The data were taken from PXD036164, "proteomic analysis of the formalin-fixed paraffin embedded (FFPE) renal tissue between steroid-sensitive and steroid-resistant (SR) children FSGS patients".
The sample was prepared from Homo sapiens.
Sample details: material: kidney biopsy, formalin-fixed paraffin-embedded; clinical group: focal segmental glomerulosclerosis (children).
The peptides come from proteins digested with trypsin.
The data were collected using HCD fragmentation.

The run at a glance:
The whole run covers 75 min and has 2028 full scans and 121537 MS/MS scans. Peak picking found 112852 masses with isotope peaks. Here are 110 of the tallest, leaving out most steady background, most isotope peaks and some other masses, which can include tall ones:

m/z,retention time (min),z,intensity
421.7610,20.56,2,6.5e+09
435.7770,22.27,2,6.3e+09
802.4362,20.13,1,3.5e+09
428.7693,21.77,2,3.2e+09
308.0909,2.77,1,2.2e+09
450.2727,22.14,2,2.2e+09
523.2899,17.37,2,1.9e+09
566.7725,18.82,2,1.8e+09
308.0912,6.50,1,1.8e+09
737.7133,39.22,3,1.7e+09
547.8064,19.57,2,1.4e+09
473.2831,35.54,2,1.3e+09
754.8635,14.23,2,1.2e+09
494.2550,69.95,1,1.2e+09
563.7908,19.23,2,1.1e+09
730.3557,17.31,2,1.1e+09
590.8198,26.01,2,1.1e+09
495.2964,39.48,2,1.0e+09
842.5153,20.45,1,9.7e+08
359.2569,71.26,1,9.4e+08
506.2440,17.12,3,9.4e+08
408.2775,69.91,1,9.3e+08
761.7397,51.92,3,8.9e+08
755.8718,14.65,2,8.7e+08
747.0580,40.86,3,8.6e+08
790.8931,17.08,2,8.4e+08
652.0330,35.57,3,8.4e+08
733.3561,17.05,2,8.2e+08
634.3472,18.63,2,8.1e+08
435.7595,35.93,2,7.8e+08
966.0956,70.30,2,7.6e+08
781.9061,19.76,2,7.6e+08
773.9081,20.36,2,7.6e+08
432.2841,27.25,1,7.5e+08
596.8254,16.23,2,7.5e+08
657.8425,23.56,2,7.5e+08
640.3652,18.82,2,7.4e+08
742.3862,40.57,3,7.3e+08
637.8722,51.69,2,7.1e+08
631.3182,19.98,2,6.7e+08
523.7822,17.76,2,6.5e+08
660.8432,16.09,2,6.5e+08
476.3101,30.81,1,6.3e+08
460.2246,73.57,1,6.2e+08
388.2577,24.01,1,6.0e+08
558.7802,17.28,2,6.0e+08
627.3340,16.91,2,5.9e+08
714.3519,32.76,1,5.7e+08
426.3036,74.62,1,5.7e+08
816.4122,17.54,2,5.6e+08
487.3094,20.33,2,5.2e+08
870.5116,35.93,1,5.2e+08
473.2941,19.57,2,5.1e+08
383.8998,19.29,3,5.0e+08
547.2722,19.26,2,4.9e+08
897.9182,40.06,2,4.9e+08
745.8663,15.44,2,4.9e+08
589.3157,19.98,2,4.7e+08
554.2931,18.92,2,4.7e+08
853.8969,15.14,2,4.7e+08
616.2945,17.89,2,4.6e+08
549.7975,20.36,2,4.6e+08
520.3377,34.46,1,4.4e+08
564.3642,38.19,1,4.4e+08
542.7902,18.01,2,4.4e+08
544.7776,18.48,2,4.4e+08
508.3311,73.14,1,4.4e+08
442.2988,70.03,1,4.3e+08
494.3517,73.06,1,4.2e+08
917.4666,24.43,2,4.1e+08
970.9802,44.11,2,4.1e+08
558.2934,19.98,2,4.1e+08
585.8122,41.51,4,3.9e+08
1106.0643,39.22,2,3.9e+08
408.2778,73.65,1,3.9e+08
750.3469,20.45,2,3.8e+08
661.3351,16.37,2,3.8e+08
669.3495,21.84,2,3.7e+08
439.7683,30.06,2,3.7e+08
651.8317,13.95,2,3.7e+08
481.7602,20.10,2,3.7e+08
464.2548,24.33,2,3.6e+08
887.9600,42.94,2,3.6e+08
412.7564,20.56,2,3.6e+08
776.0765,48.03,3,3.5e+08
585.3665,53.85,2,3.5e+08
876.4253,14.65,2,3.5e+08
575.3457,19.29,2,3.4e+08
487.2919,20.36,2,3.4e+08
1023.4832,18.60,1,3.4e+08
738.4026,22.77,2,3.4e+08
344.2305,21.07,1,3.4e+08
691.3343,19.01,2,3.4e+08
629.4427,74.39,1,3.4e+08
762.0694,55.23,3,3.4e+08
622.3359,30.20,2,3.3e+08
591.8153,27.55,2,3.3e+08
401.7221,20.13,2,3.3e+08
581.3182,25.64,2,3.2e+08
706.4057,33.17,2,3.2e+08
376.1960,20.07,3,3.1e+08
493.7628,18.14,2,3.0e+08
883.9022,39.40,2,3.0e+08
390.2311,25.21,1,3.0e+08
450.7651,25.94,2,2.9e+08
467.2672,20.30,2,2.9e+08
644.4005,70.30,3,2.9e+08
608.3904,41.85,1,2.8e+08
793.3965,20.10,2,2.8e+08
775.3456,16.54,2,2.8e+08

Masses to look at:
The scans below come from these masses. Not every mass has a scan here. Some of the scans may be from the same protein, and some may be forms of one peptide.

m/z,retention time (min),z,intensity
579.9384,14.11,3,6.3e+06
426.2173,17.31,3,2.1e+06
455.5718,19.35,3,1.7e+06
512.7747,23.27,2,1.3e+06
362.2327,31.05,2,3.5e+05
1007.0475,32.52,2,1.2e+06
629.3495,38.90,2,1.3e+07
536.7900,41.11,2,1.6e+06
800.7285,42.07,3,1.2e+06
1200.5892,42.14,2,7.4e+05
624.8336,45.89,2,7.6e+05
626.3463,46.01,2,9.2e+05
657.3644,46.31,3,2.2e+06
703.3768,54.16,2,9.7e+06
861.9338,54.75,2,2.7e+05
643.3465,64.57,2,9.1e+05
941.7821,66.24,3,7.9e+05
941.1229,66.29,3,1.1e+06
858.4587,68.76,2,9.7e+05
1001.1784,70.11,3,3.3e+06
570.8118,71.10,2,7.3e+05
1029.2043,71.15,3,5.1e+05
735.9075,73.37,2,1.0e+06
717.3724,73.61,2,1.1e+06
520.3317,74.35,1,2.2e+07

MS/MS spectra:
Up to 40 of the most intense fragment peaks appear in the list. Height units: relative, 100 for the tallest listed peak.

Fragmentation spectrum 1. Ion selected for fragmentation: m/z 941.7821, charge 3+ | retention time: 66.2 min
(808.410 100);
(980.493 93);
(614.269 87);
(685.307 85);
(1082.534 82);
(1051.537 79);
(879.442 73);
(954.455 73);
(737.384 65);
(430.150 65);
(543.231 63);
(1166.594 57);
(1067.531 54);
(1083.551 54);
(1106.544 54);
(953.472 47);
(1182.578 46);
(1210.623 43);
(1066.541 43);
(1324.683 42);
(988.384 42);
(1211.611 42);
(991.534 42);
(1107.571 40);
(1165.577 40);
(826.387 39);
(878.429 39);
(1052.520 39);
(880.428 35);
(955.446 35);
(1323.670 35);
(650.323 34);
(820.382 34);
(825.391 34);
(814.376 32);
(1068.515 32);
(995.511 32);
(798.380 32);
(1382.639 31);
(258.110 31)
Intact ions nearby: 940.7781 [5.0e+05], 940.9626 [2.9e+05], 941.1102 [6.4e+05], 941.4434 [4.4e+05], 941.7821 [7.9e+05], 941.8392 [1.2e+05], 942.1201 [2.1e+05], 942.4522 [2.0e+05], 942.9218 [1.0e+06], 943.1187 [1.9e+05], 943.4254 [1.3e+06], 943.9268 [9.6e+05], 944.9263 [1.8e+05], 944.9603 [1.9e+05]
ID: EK(me)LC(cam)YVALDFENEM(ox)ATAASSSSLEK, 30% or E(me)KLC(cam)YVALDFENEM(ox)ATAASSSSLEK, 10%
Protein: Actin, alpha cardiac muscle 1 (ACTC1, P68032) (or a close relative), if the peptide is right
Ion assignments (top candidate): 650.323: y_6 | 808.410: y_8 | 879.442: y_9 | 980.493: y_10 | 1051.537: y_11 | 878.429: b_7 | 991.534: b_8 | 1106.544: b_9 | 1382.639: b_11

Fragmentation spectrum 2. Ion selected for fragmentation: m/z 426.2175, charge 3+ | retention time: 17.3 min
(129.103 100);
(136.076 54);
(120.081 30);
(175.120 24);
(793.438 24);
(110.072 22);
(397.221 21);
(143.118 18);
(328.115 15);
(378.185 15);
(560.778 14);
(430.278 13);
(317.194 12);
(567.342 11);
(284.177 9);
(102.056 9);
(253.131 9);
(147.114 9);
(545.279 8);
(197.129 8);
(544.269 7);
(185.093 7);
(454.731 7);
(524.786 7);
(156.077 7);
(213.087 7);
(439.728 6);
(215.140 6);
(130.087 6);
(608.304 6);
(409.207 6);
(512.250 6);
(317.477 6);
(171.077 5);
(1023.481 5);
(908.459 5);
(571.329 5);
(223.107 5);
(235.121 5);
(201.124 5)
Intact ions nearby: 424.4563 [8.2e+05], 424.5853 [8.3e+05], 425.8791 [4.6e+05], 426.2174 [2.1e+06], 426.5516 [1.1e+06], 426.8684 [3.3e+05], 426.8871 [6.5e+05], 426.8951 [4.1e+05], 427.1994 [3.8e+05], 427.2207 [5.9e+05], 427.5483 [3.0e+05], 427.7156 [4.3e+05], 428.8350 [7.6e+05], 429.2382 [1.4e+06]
ID: (cam)-VPDDPEHLAAR, 85%
Protein: Lambda-crystallin homolog (CRYL1, Q9Y2S2)
Ion assignments: 175.120: y_1 | 317.194: y_3 | 430.278: y_4 | 567.342: y_5 | 284.177: y_5++ | 793.438: y_7 | 397.221: y_7++ | 908.459: y_8 | 454.731: y_8++ | 1023.481: y_9 | 512.250: y_9++ | 560.778: y_10++ | 129.103: a_1 | 185.093: internal PD-CO | 213.087: internal PD | 328.115: internal PDD | 102.056: imm(E) | 110.072: imm(H)

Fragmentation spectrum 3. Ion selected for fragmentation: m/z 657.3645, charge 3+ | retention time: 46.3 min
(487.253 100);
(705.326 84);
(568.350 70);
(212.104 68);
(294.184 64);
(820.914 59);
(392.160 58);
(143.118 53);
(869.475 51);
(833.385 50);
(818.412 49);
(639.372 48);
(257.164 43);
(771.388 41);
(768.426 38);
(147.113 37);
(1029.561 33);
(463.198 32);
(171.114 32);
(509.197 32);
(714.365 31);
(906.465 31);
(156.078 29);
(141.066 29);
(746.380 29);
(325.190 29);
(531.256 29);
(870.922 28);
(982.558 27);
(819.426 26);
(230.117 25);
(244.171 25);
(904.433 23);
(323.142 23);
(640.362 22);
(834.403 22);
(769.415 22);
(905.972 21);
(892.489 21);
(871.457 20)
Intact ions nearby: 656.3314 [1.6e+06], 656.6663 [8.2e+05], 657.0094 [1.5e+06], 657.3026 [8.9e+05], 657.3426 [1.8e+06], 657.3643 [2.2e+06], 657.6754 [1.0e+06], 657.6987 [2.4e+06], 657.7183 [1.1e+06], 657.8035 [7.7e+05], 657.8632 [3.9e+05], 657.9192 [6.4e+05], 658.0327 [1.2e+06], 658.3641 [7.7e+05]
ID: VAPE(me)EHPTLLTEAPLNPK, 20% or VAPEE(me)HPTLLTEAPLNPK, 20%
Protein: Actin, alpha cardiac muscle 1 (ACTC1, P68032) (or a close relative), if the peptide is right
Ion assignments (top candidate): 147.113: y_1 | 568.350: y_5 | 768.426: y_7 | 869.475: y_8 | 982.558: y_9 | 171.114: b_2 | 143.118: a_2 | 325.190: internal PLN | 705.326: internal PE(me)EHPT

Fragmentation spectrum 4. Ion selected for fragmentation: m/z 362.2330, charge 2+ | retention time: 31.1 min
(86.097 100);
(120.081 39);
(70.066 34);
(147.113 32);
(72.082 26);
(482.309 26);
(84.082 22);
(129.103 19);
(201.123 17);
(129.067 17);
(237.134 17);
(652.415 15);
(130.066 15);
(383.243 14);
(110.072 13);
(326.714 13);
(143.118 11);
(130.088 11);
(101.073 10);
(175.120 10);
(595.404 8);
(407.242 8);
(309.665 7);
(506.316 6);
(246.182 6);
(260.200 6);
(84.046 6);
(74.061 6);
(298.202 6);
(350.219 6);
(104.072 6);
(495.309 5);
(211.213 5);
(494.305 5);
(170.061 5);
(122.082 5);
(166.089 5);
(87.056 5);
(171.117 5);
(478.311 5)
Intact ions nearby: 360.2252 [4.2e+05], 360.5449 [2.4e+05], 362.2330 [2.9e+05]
ID: AGLVHVK, 99%
Protein: Lambda-crystallin homolog (CRYL1, Q9Y2S2)
Ion assignments: 147.113: y_1 | 246.182: y_2 | 383.243: y_3 | 482.309: y_4 | 595.404: y_5 | 298.202: y_5++ | 652.415: y_6 | 326.714: y_6++ | 129.067: b_2 | 129.103: y_1-H2O | 130.088: y_1-NH3 | 101.073: a_2 | 237.134: internal VH | 350.219: internal LVH | 407.242: internal GLVH | 72.082: imm(V) | 84.082: imm(K-NH3) | 86.097: imm(L/I) | 110.072: imm(H)

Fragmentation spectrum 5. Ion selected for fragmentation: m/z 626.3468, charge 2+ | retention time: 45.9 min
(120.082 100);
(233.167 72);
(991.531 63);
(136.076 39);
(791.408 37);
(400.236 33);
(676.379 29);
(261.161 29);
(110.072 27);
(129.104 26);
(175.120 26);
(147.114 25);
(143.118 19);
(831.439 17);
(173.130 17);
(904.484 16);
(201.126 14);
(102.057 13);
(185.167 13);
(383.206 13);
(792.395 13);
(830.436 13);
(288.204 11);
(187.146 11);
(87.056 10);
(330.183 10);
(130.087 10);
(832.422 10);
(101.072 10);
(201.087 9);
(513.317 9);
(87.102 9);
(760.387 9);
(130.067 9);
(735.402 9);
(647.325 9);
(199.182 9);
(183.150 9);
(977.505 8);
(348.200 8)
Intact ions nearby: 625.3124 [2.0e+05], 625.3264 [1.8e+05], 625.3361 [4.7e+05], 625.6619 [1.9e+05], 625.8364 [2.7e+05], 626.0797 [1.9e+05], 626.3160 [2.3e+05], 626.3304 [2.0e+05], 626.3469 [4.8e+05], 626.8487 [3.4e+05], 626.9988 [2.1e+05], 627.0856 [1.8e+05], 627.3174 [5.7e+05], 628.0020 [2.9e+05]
ID: FLSLDYIPQR, 99%
Protein: Caspase-8 (CASP8, Q14790)
Ion assignments: 175.120: y_1 | 400.236: y_3 | 513.317: y_4 | 676.379: y_5 | 791.408: y_6 | 904.484: y_7 | 991.531: y_8 | 261.161: b_2 | 348.200: b_3 | 383.206: y_3-NH3 | 330.183: b_3-H2O | 233.167: a_2 | 173.130: internal LS-CO | 201.126: internal LS | 101.072: imm(Q) | 120.082: imm(F) | 136.076: imm(Y)

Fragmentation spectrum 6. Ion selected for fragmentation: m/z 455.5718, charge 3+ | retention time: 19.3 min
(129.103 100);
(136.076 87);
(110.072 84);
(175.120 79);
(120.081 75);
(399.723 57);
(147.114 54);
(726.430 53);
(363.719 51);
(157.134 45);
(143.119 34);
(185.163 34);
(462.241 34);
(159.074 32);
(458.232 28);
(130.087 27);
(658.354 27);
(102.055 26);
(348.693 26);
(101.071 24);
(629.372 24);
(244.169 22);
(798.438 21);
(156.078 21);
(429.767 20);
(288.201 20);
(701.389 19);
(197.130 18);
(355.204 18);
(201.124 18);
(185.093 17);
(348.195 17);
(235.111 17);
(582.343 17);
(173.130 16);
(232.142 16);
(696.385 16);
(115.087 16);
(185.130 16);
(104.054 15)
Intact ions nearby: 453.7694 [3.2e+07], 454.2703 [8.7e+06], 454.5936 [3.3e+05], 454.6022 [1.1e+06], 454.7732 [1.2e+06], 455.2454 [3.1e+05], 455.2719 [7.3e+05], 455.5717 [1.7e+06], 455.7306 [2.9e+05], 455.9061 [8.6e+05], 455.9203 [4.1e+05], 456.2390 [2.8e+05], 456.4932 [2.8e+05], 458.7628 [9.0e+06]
ID: unknown

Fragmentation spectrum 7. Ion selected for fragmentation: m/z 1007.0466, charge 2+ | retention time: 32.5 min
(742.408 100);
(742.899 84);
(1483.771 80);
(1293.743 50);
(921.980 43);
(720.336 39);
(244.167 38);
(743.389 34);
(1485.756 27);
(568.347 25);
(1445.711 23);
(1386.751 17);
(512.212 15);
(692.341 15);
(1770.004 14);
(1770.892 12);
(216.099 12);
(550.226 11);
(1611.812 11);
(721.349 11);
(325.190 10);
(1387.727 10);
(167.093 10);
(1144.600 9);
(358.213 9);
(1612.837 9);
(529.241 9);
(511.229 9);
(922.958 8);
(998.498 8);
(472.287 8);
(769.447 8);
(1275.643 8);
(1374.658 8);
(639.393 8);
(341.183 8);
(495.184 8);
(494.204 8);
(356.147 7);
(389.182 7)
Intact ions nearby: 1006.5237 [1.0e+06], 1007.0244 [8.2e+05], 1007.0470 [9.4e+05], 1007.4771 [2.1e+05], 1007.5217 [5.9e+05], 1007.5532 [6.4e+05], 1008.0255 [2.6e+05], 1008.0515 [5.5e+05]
ID: VAPEEH(cam)PTLLTEAPLNPK, 25% or VAPE(cam)EHPTLLTEAPLNPK, 5% or VAPEE(cam)HPTLLTEAPLNPK, 5%
Protein: Actin, alpha cardiac muscle 1 (ACTC1, P68032) (or a close relative), if the peptide is right
Ion assignments (top candidate): 244.167: y_2 | 358.213: y_3 | 568.347: y_5 | 639.393: y_6 | 1293.743: y_12 | 921.980: y_16++ | 720.336: b_6 | 1144.600: b_10 | 1445.711: b_13 | 341.183: y_3-NH3 | 692.341: a_6 | 325.190: internal PLN | 356.147: internal PEE | 550.226: internal PEEH(cam)

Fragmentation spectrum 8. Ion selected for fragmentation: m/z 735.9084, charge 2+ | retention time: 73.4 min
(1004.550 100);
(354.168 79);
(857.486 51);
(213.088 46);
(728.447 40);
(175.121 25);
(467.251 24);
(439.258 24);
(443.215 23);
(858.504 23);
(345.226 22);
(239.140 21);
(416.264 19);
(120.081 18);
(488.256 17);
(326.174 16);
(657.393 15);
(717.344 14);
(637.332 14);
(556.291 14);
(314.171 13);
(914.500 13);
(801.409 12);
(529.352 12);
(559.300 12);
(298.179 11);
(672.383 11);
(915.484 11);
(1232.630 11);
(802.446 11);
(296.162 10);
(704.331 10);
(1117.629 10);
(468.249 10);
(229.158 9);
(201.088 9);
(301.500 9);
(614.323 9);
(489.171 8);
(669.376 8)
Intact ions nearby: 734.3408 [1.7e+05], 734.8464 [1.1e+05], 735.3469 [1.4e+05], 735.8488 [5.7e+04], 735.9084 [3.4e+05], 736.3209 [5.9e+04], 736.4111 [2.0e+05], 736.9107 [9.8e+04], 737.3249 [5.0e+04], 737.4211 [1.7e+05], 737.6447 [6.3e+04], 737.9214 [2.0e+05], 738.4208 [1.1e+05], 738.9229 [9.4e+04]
ID: (fo)-LPDIFEAQIAGLR, 90%
Protein: Keratin, type II cytoskeletal 7 (KRT7, P08729) (or a close relative)
Ion assignments: 175.121: y_1 | 345.226: y_3 | 416.264: y_4 | 529.352: y_5 | 728.447: y_7 | 857.486: y_8 | 1004.550: y_9 | 1117.629: y_10 | 239.140: b_2 | 354.168: b_3 | 467.251: b_4 | 614.323: b_5 | 326.174: a_3 | 439.258: a_4 | 201.088: internal EA | 213.088: internal PD | 120.081: imm(F)

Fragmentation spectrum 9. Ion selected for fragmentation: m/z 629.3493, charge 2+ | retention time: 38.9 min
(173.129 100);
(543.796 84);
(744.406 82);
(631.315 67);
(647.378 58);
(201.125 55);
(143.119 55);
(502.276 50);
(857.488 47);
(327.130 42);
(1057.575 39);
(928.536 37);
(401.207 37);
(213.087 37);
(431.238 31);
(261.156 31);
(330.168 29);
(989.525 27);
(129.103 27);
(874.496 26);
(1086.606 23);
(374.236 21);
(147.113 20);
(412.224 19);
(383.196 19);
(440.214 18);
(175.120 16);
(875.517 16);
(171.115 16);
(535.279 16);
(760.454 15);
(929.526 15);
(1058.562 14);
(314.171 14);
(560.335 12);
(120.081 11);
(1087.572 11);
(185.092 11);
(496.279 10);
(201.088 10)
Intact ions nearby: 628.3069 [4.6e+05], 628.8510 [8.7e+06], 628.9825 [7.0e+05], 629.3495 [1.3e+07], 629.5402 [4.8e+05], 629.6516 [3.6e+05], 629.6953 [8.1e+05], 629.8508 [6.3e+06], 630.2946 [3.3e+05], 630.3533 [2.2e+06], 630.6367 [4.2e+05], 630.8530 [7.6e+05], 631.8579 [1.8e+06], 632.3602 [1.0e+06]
ID: SIEALLEAGQAR, 99%
Protein: Ribosome-binding protein 1 (RRBP1, Q9P2E9)
Ion assignments: 175.120: y_1 | 431.238: y_4 | 502.276: y_5 | 631.315: y_6 | 744.406: y_7 | 857.488: y_8 | 928.536: y_9 | 1057.575: y_10 | 201.125: b_2 | 330.168: b_3 | 401.207: b_4 | 383.196: b_4-H2O | 496.279: b_5-H2O | 173.129: a_2 | 201.088: internal EA | 314.171: internal IEA

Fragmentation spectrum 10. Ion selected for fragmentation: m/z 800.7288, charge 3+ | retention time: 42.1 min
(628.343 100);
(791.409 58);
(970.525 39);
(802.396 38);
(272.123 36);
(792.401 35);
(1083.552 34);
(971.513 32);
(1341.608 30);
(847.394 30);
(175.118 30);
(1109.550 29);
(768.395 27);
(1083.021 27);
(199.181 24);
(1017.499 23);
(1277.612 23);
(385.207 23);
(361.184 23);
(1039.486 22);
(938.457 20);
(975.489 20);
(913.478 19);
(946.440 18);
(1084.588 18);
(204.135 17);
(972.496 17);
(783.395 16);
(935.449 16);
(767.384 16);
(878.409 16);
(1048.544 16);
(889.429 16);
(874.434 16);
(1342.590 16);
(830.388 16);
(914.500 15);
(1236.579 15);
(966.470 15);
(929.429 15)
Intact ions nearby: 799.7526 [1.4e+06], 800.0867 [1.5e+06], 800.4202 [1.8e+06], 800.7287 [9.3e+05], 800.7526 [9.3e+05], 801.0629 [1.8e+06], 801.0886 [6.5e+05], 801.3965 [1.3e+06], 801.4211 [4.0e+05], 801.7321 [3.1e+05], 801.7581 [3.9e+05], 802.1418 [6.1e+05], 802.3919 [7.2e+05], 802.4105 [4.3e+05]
ID: K(fo)DLYANNVLSGGTTM(ox)YPGIADR, 85% or (fo)-KDLYANNVLSGGTTM(ox)YPGIADR, 5%
Protein: Actin, alpha cardiac muscle 1 (ACTC1, P68032) (or a close relative)
Ion assignments (top candidate): 175.118: y_1 | 361.184: y_3 | 628.343: y_6 | 791.409: y_7 | 1039.486: y_9 | 1341.608: y_13 | 272.123: b_2 | 385.207: b_3 | 847.394: b_7 | 935.449: b_17++ | 975.489: y_9-CH4SO | 1236.579: y_12-H2O | 1277.612: y_13-CH4SO | 929.429: b_8-NH3 | 878.409: b_16-NH3++

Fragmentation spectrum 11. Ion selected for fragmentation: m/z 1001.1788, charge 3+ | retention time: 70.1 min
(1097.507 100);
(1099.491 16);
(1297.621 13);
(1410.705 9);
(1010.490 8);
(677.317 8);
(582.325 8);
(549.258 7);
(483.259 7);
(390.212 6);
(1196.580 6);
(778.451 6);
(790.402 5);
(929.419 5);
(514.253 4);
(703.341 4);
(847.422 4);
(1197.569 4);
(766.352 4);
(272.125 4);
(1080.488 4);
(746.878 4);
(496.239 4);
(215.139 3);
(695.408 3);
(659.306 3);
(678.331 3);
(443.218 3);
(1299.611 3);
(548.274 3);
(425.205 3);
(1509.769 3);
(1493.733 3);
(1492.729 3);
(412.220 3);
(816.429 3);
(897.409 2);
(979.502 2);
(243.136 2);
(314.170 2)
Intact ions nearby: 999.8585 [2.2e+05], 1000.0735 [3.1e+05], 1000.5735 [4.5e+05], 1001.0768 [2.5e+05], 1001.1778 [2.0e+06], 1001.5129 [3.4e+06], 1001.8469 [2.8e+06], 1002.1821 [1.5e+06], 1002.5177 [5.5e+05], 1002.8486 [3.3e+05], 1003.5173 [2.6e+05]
ID: EIAEAYLGYPVTNAVITVPAYFNDSQR, 99%
Protein: Heat shock 70 kDa protein 1A (HSPA1A, P0DMV8)
Ion assignments: 390.212: y_3 | 766.352: y_6 | 929.419: y_7 | 1097.507: y_9 | 549.258: y_9++ | 1196.580: y_10 | 1297.621: y_11 | 1410.705: y_12 | 1509.769: y_13 | 243.136: b_2 | 314.170: b_3 | 443.218: b_4 | 514.253: b_5 | 677.317: b_6 | 790.402: b_7 | 847.422: b_8 | 1010.490: b_9 | 1492.729: b_14 | 1080.488: y_9-NH3 | 746.878: y_13-NH3++ | 425.205: b_4-H2O | 496.239: b_5-H2O | 659.306: b_6-H2O | 215.139: a_2 | 272.125: internal AEA | 412.220: internal PVTN | 483.259: internal PVTNA | 582.325: internal PVTNAV | 1493.733: b_14 isotope

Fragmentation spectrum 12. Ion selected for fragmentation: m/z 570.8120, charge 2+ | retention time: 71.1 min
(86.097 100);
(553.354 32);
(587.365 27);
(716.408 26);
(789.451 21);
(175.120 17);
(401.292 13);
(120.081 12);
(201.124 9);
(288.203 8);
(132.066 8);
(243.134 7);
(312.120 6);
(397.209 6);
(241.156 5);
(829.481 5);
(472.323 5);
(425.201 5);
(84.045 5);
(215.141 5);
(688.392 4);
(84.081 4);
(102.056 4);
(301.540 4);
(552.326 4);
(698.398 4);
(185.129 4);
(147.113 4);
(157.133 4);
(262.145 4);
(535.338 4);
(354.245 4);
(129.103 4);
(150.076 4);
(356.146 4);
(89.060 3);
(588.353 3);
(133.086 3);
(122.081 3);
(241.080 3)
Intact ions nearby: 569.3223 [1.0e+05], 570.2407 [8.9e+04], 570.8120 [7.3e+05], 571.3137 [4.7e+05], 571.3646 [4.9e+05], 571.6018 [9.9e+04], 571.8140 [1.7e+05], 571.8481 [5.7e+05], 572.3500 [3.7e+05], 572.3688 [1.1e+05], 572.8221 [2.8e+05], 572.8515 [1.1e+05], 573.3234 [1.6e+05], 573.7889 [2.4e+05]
ID: (pyro)-QEALEWLIR, 99%
Protein: Xaa-Pro aminopeptidase 1 (XPNPEP1, Q9NQW7)
Ion assignments: 175.120: y_1 | 288.203: y_2 | 401.292: y_3 | 587.365: y_4 | 716.408: y_5 | 829.481: y_6 | 241.080: b_2 | 312.120: b_3 | 425.201: b_4 | 698.398: y_5-H2O | 84.045: a_1 | 397.209: a_4 | 157.133: internal AL-CO | 185.129: internal AL | 243.134: internal LE | 86.097: imm(L/I) | 102.056: imm(E)

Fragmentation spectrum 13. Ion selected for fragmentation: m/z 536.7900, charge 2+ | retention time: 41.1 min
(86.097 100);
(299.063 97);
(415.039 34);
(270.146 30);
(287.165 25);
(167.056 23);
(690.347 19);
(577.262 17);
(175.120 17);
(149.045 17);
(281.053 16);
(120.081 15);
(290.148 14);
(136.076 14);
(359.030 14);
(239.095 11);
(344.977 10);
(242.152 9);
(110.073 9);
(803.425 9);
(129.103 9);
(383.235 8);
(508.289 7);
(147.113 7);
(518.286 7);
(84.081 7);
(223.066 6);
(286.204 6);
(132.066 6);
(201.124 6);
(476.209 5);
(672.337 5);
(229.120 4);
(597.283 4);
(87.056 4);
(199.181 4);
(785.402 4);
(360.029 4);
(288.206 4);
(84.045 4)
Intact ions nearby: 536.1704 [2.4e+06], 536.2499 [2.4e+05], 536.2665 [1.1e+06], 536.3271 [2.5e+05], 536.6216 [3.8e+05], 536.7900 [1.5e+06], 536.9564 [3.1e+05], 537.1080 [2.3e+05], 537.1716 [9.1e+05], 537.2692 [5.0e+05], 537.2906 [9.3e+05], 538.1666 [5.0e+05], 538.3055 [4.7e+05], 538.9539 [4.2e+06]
ID: (fo)-QLLLTADDR, 85%
Protein: Fructose-bisphosphate aldolase A (ALDOA, P04075)
Ion assignments: 175.120: y_1 | 290.148: y_2 | 476.209: y_4 | 577.262: y_5 | 690.347: y_6 | 803.425: y_7 | 270.146: b_2 | 383.235: b_3 | 672.337: y_6-H2O | 242.152: a_2 | 84.045: imm(Q-NH3) | 86.097: imm(L/I)

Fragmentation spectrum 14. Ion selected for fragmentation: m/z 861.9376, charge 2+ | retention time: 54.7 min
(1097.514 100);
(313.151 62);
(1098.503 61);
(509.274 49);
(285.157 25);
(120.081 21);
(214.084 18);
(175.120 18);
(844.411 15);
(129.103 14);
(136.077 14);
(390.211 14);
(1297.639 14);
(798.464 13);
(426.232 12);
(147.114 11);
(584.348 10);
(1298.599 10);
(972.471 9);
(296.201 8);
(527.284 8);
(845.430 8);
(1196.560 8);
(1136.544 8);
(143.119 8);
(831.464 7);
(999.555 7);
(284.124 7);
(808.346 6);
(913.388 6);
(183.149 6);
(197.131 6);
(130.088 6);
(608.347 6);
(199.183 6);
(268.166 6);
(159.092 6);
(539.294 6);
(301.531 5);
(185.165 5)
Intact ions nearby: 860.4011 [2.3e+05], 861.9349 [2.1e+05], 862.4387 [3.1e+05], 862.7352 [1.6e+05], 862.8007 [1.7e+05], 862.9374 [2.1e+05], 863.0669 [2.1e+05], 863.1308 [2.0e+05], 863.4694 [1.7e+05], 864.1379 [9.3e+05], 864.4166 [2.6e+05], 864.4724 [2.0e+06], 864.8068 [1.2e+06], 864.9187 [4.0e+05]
Relative to scan 11, the neutral mass is about 1278.65 Da lighter. Shared peaks include scan 11's y_3, y_9, y_10 and y_11.
ID: (fo)-NAVITVPAYFNDSQR, 85%
Protein: Heat shock 70 kDa protein 1A (HSPA1A, P0DMV8) (or a close relative)
Ion assignments: 175.120: y_1 | 390.211: y_3 | 1097.514: y_9 | 1196.560: y_10 | 1297.639: y_11 | 214.084: b_2 | 313.151: b_3 | 426.232: b_4 | 527.284: b_5 | 509.274: b_5-H2O | 608.347: b_6-H2O | 285.157: a_3 | 197.131: internal VP | 268.166: internal VPA | 120.081: imm(F) | 136.077: imm(Y)

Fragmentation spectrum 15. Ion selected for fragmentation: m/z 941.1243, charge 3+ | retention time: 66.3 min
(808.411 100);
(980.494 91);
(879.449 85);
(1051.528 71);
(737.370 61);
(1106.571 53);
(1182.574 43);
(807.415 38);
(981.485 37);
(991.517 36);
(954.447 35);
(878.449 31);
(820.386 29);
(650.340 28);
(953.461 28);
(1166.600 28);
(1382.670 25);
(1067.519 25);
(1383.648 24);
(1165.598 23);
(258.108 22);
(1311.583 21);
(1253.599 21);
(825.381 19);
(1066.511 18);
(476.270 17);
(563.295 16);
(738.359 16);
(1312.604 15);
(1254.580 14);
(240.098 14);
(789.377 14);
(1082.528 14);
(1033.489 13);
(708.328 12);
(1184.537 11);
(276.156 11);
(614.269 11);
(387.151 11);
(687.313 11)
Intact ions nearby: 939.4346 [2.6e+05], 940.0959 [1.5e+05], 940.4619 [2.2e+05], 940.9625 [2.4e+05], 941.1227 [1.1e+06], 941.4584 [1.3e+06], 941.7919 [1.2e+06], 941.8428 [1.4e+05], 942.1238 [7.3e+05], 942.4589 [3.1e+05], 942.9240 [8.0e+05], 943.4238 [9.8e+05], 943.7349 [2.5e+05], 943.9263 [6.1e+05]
ID: EK(me)LC(cam)YVALDFENE(me)MATAASSSSLEK, 60% or E(me)KLC(cam)YVALDFENE(me)MATAASSSSLEK, 20% or EK(me)LC(cam)YVALDFE(me)NEMATAASSSSLEK, 10%
Protein: Actin, alpha cardiac muscle 1 (ACTC1, P68032) (or a close relative)
Ion assignments (top candidate): 276.156: y_2 | 476.270: y_4 | 563.295: y_5 | 650.340: y_6 | 737.370: y_7 | 808.411: y_8 | 879.449: y_9 | 980.494: y_10 | 1051.528: y_11 | 1182.574: y_12 | 708.328: b_5 | 807.415: b_6 | 878.449: b_7 | 991.517: b_8 | 1106.571: b_9 | 1253.599: b_10 | 1382.670: b_11 | 820.386: b_13++ | 240.098: internal NE(me)-H2O | 258.108: internal NE(me) | 387.151: internal ENE(me)

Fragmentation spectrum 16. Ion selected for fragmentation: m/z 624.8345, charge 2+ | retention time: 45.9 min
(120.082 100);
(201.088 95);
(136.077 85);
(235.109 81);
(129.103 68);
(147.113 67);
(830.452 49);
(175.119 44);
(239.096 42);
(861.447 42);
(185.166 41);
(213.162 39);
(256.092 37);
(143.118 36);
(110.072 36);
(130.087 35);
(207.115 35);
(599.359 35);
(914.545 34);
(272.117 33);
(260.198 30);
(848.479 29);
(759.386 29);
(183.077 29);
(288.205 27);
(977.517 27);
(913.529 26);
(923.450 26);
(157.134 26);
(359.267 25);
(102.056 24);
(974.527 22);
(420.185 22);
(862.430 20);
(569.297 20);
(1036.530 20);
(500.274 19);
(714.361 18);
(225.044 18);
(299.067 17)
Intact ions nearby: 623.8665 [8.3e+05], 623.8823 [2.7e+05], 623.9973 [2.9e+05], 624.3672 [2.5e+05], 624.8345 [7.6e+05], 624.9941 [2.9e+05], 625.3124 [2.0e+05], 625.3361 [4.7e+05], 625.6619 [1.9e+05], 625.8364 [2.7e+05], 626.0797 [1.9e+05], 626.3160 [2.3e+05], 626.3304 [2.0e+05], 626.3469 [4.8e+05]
ID: (fo)-TAAENEFVVLK, 80%
Protein: Keratin, type II cytoskeletal 7 (KRT7, P08729) (or a close relative), if the peptide is right
Ion assignments: 147.113: y_1 | 260.198: y_2 | 359.267: y_3 | 848.479: y_7 | 201.088: b_2 | 129.103: y_1-H2O | 130.087: y_1-NH3 | 183.077: b_2-H2O | 102.056: a_1 | 120.082: imm(F)

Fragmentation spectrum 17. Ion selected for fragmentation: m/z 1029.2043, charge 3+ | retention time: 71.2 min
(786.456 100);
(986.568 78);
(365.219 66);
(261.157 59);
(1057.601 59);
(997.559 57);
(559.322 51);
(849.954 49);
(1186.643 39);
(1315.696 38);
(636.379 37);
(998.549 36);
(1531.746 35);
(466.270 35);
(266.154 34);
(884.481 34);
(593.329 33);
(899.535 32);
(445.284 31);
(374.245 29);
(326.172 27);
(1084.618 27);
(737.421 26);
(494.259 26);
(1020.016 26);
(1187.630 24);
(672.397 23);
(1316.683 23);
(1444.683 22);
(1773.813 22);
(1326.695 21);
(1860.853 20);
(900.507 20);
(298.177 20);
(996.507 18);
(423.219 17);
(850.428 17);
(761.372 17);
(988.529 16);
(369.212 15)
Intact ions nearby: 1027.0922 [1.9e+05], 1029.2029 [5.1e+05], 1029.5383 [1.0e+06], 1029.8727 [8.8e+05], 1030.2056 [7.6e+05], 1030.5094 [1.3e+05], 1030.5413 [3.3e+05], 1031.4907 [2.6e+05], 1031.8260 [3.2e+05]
ID: (fo)-TVPPAVTGITFLSGGQSEEEASINLNAINK, 70%
Protein: Fructose-bisphosphate aldolase A (ALDOA, P04075), if the peptide is right
Ion assignments: 261.157: y_2 | 374.245: y_3 | 445.284: y_4 | 559.322: y_5 | 672.397: y_6 | 786.456: y_7 | 899.535: y_8 | 986.568: y_9 | 1057.601: y_10 | 1186.643: y_11 | 1315.696: y_12 | 1531.746: y_14 | 326.172: b_3 | 423.219: b_4 | 494.259: b_5 | 593.329: b_6 | 298.177: a_3 | 466.270: a_5 | 365.219: internal VPPA | 369.212: internal PAVT

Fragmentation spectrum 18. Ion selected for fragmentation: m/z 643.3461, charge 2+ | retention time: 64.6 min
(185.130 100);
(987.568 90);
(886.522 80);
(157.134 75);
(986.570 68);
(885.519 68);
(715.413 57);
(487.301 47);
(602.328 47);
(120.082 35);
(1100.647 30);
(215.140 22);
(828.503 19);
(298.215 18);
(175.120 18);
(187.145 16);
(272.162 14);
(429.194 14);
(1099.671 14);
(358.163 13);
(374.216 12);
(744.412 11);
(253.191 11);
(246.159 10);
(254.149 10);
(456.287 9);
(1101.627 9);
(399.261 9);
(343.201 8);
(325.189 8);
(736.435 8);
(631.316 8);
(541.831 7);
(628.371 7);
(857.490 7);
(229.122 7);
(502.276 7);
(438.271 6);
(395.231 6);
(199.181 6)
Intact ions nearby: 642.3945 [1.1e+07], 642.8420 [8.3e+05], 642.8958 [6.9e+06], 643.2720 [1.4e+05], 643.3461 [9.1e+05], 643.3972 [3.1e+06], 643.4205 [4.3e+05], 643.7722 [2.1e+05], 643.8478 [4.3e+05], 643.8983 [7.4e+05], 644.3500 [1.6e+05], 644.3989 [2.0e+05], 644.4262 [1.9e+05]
ID: (fo)-SIEALLEAGQAR, 40%
Protein: Ribosome-binding protein 1 (RRBP1, Q9P2E9), if the peptide is right
Ion assignments: 175.120: y_1 | 246.159: y_2 | 374.216: y_3 | 502.276: y_5 | 631.316: y_6 | 744.412: y_7 | 857.490: y_8 | 229.122: b_2 | 358.163: b_3 | 429.194: b_4

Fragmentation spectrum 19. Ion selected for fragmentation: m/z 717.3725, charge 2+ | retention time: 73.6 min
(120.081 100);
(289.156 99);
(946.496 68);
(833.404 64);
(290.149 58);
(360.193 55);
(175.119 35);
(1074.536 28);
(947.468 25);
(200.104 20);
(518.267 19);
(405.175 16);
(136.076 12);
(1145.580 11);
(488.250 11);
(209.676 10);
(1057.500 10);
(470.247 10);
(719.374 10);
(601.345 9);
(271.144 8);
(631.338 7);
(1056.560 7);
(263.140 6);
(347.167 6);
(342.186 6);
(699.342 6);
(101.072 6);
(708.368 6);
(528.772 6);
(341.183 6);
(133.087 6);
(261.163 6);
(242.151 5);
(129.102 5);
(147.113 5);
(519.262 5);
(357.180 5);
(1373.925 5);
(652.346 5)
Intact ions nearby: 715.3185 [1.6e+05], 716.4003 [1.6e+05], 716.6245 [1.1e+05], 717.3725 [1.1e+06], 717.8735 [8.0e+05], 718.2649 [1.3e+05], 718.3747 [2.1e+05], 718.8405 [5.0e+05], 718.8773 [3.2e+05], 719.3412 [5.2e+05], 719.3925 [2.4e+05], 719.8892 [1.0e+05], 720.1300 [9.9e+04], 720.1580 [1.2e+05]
ID: (fo)-IFAQLDSIIDDR, 85%
Protein: Lambda-crystallin homolog (CRYL1, Q9Y2S2)
Ion assignments: 175.119: y_1 | 290.149: y_2 | 405.175: y_3 | 518.267: y_4 | 631.338: y_5 | 833.404: y_7 | 946.496: y_8 | 1074.536: y_9 | 1145.580: y_10 | 289.156: b_2 | 360.193: b_3 | 488.250: b_4 | 601.345: b_5 | 1057.500: y_9-NH3 | 528.772: y_9-H2O++ | 271.144: b_2-H2O | 342.186: b_3-H2O | 470.247: b_4-H2O | 699.342: b_6-NH3 | 261.163: a_2 | 708.368: parent-H2O++ | 200.104: internal AQ | 242.151: internal QL | 357.180: internal QLD | 101.072: imm(Q) | 120.081: imm(F)

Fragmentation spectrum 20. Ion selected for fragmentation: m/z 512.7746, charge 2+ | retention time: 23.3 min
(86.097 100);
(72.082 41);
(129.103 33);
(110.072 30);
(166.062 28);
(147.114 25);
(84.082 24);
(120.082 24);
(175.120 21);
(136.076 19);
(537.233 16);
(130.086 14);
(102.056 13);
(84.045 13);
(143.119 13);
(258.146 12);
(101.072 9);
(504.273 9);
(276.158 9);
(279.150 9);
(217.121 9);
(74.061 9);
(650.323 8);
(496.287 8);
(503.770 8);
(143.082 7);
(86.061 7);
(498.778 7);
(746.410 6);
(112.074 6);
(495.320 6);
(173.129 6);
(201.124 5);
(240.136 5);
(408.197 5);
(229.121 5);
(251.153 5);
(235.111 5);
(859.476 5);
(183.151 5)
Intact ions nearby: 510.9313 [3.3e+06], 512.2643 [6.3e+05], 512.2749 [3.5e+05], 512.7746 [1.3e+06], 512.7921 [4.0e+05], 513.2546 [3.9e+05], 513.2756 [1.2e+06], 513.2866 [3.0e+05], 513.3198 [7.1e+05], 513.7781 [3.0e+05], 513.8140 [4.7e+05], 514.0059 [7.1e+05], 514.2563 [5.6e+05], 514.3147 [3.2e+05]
ID: (fo)-HLEEIVEK, 90%
Protein: Ribosome-binding protein 1 (RRBP1, Q9P2E9)
Ion assignments: 147.114: y_1 | 276.158: y_2 | 746.410: y_6 | 859.476: y_7 | 166.062: b_1 | 279.150: b_2 | 408.197: b_3 | 537.233: b_4 | 650.323: b_5 | 129.103: y_1-H2O | 130.086: y_1-NH3 | 258.146: y_2-H2O | 251.153: a_2 | 503.770: parent-H2O++ | 201.124: internal VE-CO | 229.121: internal VE | 72.082: imm(V) | 84.045: imm(E-H2O) | 84.082: imm(K-NH3) | 86.097: imm(L/I) | 102.056: imm(E) | 110.072: imm(H) | 504.273: parent-H2O++ isotope

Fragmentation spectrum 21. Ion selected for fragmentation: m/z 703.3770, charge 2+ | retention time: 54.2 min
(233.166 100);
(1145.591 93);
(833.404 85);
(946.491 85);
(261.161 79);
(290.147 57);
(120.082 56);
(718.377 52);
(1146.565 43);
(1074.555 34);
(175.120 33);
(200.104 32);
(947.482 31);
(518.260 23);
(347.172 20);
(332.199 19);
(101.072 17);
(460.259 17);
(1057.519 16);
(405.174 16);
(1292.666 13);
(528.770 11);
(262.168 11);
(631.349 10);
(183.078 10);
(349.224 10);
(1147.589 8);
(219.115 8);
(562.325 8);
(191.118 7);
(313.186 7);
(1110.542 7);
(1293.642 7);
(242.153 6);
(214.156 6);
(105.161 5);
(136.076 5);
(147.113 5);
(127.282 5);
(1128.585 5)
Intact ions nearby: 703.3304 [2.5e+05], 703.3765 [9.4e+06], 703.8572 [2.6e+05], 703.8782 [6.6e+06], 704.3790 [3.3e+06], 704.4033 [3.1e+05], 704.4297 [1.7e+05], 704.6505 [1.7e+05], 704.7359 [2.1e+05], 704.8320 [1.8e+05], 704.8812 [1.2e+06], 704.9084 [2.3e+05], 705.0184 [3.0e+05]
Relative to scan 19, the neutral mass is about 27.99 Da lighter. Recurring here: scan 19's y_2, y_3, y_4, y_5, y_7, y_8, y_9 and y_10. Moved by the same mass: scan 19's b_2 to 261.161, b_3 to 332.199, b_4 to 460.259.
ID: IFAQLDSIIDDR, 99%
Protein: Lambda-crystallin homolog (CRYL1, Q9Y2S2)
Ion assignments: 175.120: y_1 | 290.147: y_2 | 405.174: y_3 | 518.260: y_4 | 631.349: y_5 | 718.377: y_6 | 833.404: y_7 | 946.491: y_8 | 1074.555: y_9 | 1145.591: y_10 | 1292.666: y_11 | 261.161: b_2 | 332.199: b_3 | 460.259: b_4 | 1057.519: y_9-NH3 | 528.770: y_9-H2O++ | 233.166: a_2 | 191.118: internal FA-CO | 200.104: internal AQ | 214.156: internal QL-CO | 219.115: internal FA | 242.153: internal QL | 313.186: internal AQL | 347.172: internal FAQ | 101.072: imm(Q) | 120.082: imm(F)

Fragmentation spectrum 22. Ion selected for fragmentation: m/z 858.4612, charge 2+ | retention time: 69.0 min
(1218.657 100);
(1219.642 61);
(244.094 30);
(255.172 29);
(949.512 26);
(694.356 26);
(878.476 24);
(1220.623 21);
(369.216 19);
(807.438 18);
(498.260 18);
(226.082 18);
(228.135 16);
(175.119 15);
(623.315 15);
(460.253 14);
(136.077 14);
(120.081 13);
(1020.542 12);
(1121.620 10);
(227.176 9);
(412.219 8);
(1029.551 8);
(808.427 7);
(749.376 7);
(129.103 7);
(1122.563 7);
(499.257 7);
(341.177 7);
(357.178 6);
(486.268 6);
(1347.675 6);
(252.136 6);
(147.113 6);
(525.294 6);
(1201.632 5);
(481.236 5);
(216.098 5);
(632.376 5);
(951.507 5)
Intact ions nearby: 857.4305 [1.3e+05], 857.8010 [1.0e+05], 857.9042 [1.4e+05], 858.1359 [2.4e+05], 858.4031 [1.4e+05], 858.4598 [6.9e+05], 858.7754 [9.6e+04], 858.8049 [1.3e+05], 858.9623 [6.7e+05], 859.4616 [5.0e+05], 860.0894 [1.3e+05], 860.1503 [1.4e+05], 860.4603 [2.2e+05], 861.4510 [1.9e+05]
ID: (fo)-IINEPTAAAIAYGLDR, 85%
Protein: Heat shock 70 kDa protein 1A (HSPA1A, P0DMV8) (or a close relative)
Ion assignments: 175.119: y_1 | 460.253: y_4 | 623.315: y_5 | 694.356: y_6 | 807.438: y_7 | 878.476: y_8 | 949.512: y_9 | 1020.542: y_10 | 1218.657: y_12 | 1347.675: y_13 | 255.172: b_2 | 369.216: b_3 | 498.260: b_4 | 1201.632: y_12-NH3 | 481.236: b_4-NH3 | 749.376: b_7-H2O | 227.176: a_2 | 216.098: internal NE-CO | 226.082: internal NE-H2O | 228.135: internal IN | 244.094: internal NE | 357.178: internal INE | 412.219: internal PTAAA | 136.077: imm(Y)

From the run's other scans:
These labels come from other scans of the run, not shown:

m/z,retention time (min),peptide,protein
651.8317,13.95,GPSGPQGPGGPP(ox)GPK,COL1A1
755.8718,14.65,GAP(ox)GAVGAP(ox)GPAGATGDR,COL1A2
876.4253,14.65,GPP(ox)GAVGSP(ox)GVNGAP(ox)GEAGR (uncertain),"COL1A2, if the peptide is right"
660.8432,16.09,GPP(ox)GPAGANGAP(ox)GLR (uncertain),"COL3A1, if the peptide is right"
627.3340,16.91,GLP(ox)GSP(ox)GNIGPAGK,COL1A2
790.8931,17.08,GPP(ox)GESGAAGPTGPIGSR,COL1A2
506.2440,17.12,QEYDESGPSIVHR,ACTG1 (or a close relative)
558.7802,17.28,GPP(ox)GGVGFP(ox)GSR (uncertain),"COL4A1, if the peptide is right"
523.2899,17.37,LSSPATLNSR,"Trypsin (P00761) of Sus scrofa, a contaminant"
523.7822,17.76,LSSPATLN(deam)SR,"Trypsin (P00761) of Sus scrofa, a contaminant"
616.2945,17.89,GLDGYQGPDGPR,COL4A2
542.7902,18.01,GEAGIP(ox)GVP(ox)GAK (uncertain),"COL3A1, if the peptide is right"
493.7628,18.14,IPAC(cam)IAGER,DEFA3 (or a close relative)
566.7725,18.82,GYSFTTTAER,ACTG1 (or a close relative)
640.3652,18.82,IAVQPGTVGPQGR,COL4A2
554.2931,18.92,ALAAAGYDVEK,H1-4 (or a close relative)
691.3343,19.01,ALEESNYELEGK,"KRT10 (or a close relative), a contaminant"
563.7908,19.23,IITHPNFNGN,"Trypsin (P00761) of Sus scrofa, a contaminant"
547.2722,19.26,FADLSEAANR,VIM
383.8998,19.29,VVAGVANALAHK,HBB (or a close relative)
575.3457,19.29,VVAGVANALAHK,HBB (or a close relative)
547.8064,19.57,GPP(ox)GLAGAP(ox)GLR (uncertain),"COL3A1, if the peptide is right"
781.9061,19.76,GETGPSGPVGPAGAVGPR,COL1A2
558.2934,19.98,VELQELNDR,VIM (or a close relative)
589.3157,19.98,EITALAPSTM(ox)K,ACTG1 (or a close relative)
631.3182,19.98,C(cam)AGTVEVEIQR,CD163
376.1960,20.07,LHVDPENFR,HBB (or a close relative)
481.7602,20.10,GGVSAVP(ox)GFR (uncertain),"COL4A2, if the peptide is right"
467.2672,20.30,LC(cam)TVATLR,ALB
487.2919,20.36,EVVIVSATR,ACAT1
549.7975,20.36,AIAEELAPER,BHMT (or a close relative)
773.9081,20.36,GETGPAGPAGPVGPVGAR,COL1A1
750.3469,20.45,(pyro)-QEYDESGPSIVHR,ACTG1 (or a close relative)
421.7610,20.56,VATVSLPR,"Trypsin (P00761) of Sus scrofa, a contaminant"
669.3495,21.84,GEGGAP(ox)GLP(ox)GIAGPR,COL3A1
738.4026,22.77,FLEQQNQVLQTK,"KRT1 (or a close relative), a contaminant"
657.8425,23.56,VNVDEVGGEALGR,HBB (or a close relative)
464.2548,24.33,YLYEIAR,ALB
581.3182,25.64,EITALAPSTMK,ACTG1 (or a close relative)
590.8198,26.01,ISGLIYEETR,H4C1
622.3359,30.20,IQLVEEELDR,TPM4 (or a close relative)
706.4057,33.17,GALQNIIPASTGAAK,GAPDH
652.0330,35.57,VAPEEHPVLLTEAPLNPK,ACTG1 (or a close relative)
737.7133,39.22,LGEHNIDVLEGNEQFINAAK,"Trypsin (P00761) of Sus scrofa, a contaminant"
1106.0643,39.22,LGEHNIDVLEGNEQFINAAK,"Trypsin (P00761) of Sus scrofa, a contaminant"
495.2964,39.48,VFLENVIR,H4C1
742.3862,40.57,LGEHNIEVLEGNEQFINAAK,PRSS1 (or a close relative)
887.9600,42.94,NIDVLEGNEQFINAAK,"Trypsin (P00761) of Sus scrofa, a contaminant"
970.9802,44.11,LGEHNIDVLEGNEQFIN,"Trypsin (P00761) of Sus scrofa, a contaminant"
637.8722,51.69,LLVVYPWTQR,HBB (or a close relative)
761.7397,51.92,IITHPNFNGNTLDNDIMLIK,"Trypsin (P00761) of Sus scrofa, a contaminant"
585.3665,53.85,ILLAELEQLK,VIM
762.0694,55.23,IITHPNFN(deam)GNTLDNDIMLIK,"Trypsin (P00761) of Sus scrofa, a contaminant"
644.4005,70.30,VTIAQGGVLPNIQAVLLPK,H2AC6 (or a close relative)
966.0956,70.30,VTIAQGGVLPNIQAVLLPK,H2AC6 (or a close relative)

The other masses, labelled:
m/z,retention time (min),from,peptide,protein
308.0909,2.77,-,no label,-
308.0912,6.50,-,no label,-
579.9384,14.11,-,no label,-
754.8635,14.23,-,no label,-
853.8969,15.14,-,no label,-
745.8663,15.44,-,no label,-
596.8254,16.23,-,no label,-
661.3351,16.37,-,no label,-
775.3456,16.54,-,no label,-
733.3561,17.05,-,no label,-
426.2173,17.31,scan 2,(cam)-VPDDPEHLAAR,CRYL1
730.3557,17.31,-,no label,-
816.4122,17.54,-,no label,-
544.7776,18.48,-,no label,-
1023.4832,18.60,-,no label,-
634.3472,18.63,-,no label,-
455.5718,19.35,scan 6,no label,-
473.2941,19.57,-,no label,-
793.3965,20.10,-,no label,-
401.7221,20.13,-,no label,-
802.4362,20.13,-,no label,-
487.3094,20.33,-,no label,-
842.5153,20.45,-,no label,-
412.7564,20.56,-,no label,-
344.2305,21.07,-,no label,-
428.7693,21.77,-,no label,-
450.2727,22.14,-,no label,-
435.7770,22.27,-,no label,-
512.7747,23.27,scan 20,(fo)-HLEEIVEK,RRBP1
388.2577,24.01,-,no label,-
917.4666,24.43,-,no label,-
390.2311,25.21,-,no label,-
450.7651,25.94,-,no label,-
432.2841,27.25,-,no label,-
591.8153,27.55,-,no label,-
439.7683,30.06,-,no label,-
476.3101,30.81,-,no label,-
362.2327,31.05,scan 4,AGLVHVK,CRYL1
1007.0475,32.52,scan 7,VAPEEH(cam)PTLLTEAPLNPK (only a guess),"ACTC1 (or a close relative), if the peptide is right"
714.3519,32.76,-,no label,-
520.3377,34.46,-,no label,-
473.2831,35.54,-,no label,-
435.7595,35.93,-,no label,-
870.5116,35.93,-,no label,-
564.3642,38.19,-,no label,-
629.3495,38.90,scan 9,SIEALLEAGQAR,RRBP1
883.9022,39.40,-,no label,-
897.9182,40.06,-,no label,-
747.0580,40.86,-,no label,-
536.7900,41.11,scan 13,(fo)-QLLLTADDR,ALDOA
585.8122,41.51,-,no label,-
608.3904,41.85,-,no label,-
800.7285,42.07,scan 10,K(fo)DLYANNVLSGGTTM(ox)YPGIADR (site uncertain),ACTC1 (or a close relative)
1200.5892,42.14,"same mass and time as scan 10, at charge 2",K(fo)DLYANNVLSGGTTM(ox)YPGIADR (site uncertain),ACTC1 (or a close relative)
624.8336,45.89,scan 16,(fo)-TAAENEFVVLK (uncertain),"KRT7 (or a close relative), if the peptide is right"
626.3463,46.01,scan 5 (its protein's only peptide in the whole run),FLSLDYIPQR,CASP8 (rests on one peptide)
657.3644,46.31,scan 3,VAPE(me)EHPTLLTEAPLNPK (only a guess),"ACTC1 (or a close relative), if the peptide is right"
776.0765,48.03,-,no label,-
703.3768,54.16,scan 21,IFAQLDSIIDDR,CRYL1
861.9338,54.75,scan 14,(fo)-NAVITVPAYFNDSQR,HSPA1A (or a close relative)
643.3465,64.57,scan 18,(fo)-SIEALLEAGQAR (only a guess),"RRBP1, if the peptide is right"
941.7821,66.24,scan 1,EK(me)LC(cam)YVALDFENEM(ox)ATAASSSSLEK (only a guess),"ACTC1 (or a close relative), if the peptide is right"
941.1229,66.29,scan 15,EK(me)LC(cam)YVALDFENE(me)MATAASSSSLEK (site uncertain),ACTC1 (or a close relative)
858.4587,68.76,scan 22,(fo)-IINEPTAAAIAYGLDR,HSPA1A (or a close relative)
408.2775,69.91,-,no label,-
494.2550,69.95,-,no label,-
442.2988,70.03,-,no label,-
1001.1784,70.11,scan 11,EIAEAYLGYPVTNAVITVPAYFNDSQR,HSPA1A
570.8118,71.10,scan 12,(pyro)-QEALEWLIR,XPNPEP1
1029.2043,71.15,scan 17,(fo)-TVPPAVTGITFLSGGQSEEEASINLNAINK (uncertain),"ALDOA, if the peptide is right"
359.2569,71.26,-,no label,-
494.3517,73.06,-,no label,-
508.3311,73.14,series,"probably an ethoxylated polymer, one of a series 44.026 Da apart in neutral mass",-
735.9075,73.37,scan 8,(fo)-LPDIFEAQIAGLR,KRT7 (or a close relative)
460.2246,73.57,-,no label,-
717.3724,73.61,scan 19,(fo)-IFAQLDSIIDDR,CRYL1
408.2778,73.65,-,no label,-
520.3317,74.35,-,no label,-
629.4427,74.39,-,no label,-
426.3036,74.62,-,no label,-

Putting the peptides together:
- Scans 2, 4, 19 and 21: 3 peptides of Lambda-crystallin homolog (CRYL1, Q9Y2S2). These scans cover residues 105-116, 133-139 and 288-298 of its 319 residues.
- Scans 9 and 20: 2 peptides of Ribosome-binding protein 1 (RRBP1, Q9P2E9). These scans cover residues 959-970 and 1176-1183 of its 1410 residues. Scan 18 may belong here too.
- Scans 10 and 15: 2 peptides of Actin, alpha cardiac muscle 1 (ACTC1, P68032). These scans cover residues 216-240 and 293-314 of its 377 residues. Each could also come from a close relative. Scans 1, 3 and 7 may belong here too.
- Scans 11, 14 and 22: 3 peptides of Heat shock 70 kDa protein 1A (HSPA1A, P0DMV8). These scans cover residues 129-155 and 172-187 of its 641 residues. 2 of the peptides could also come from a close relative.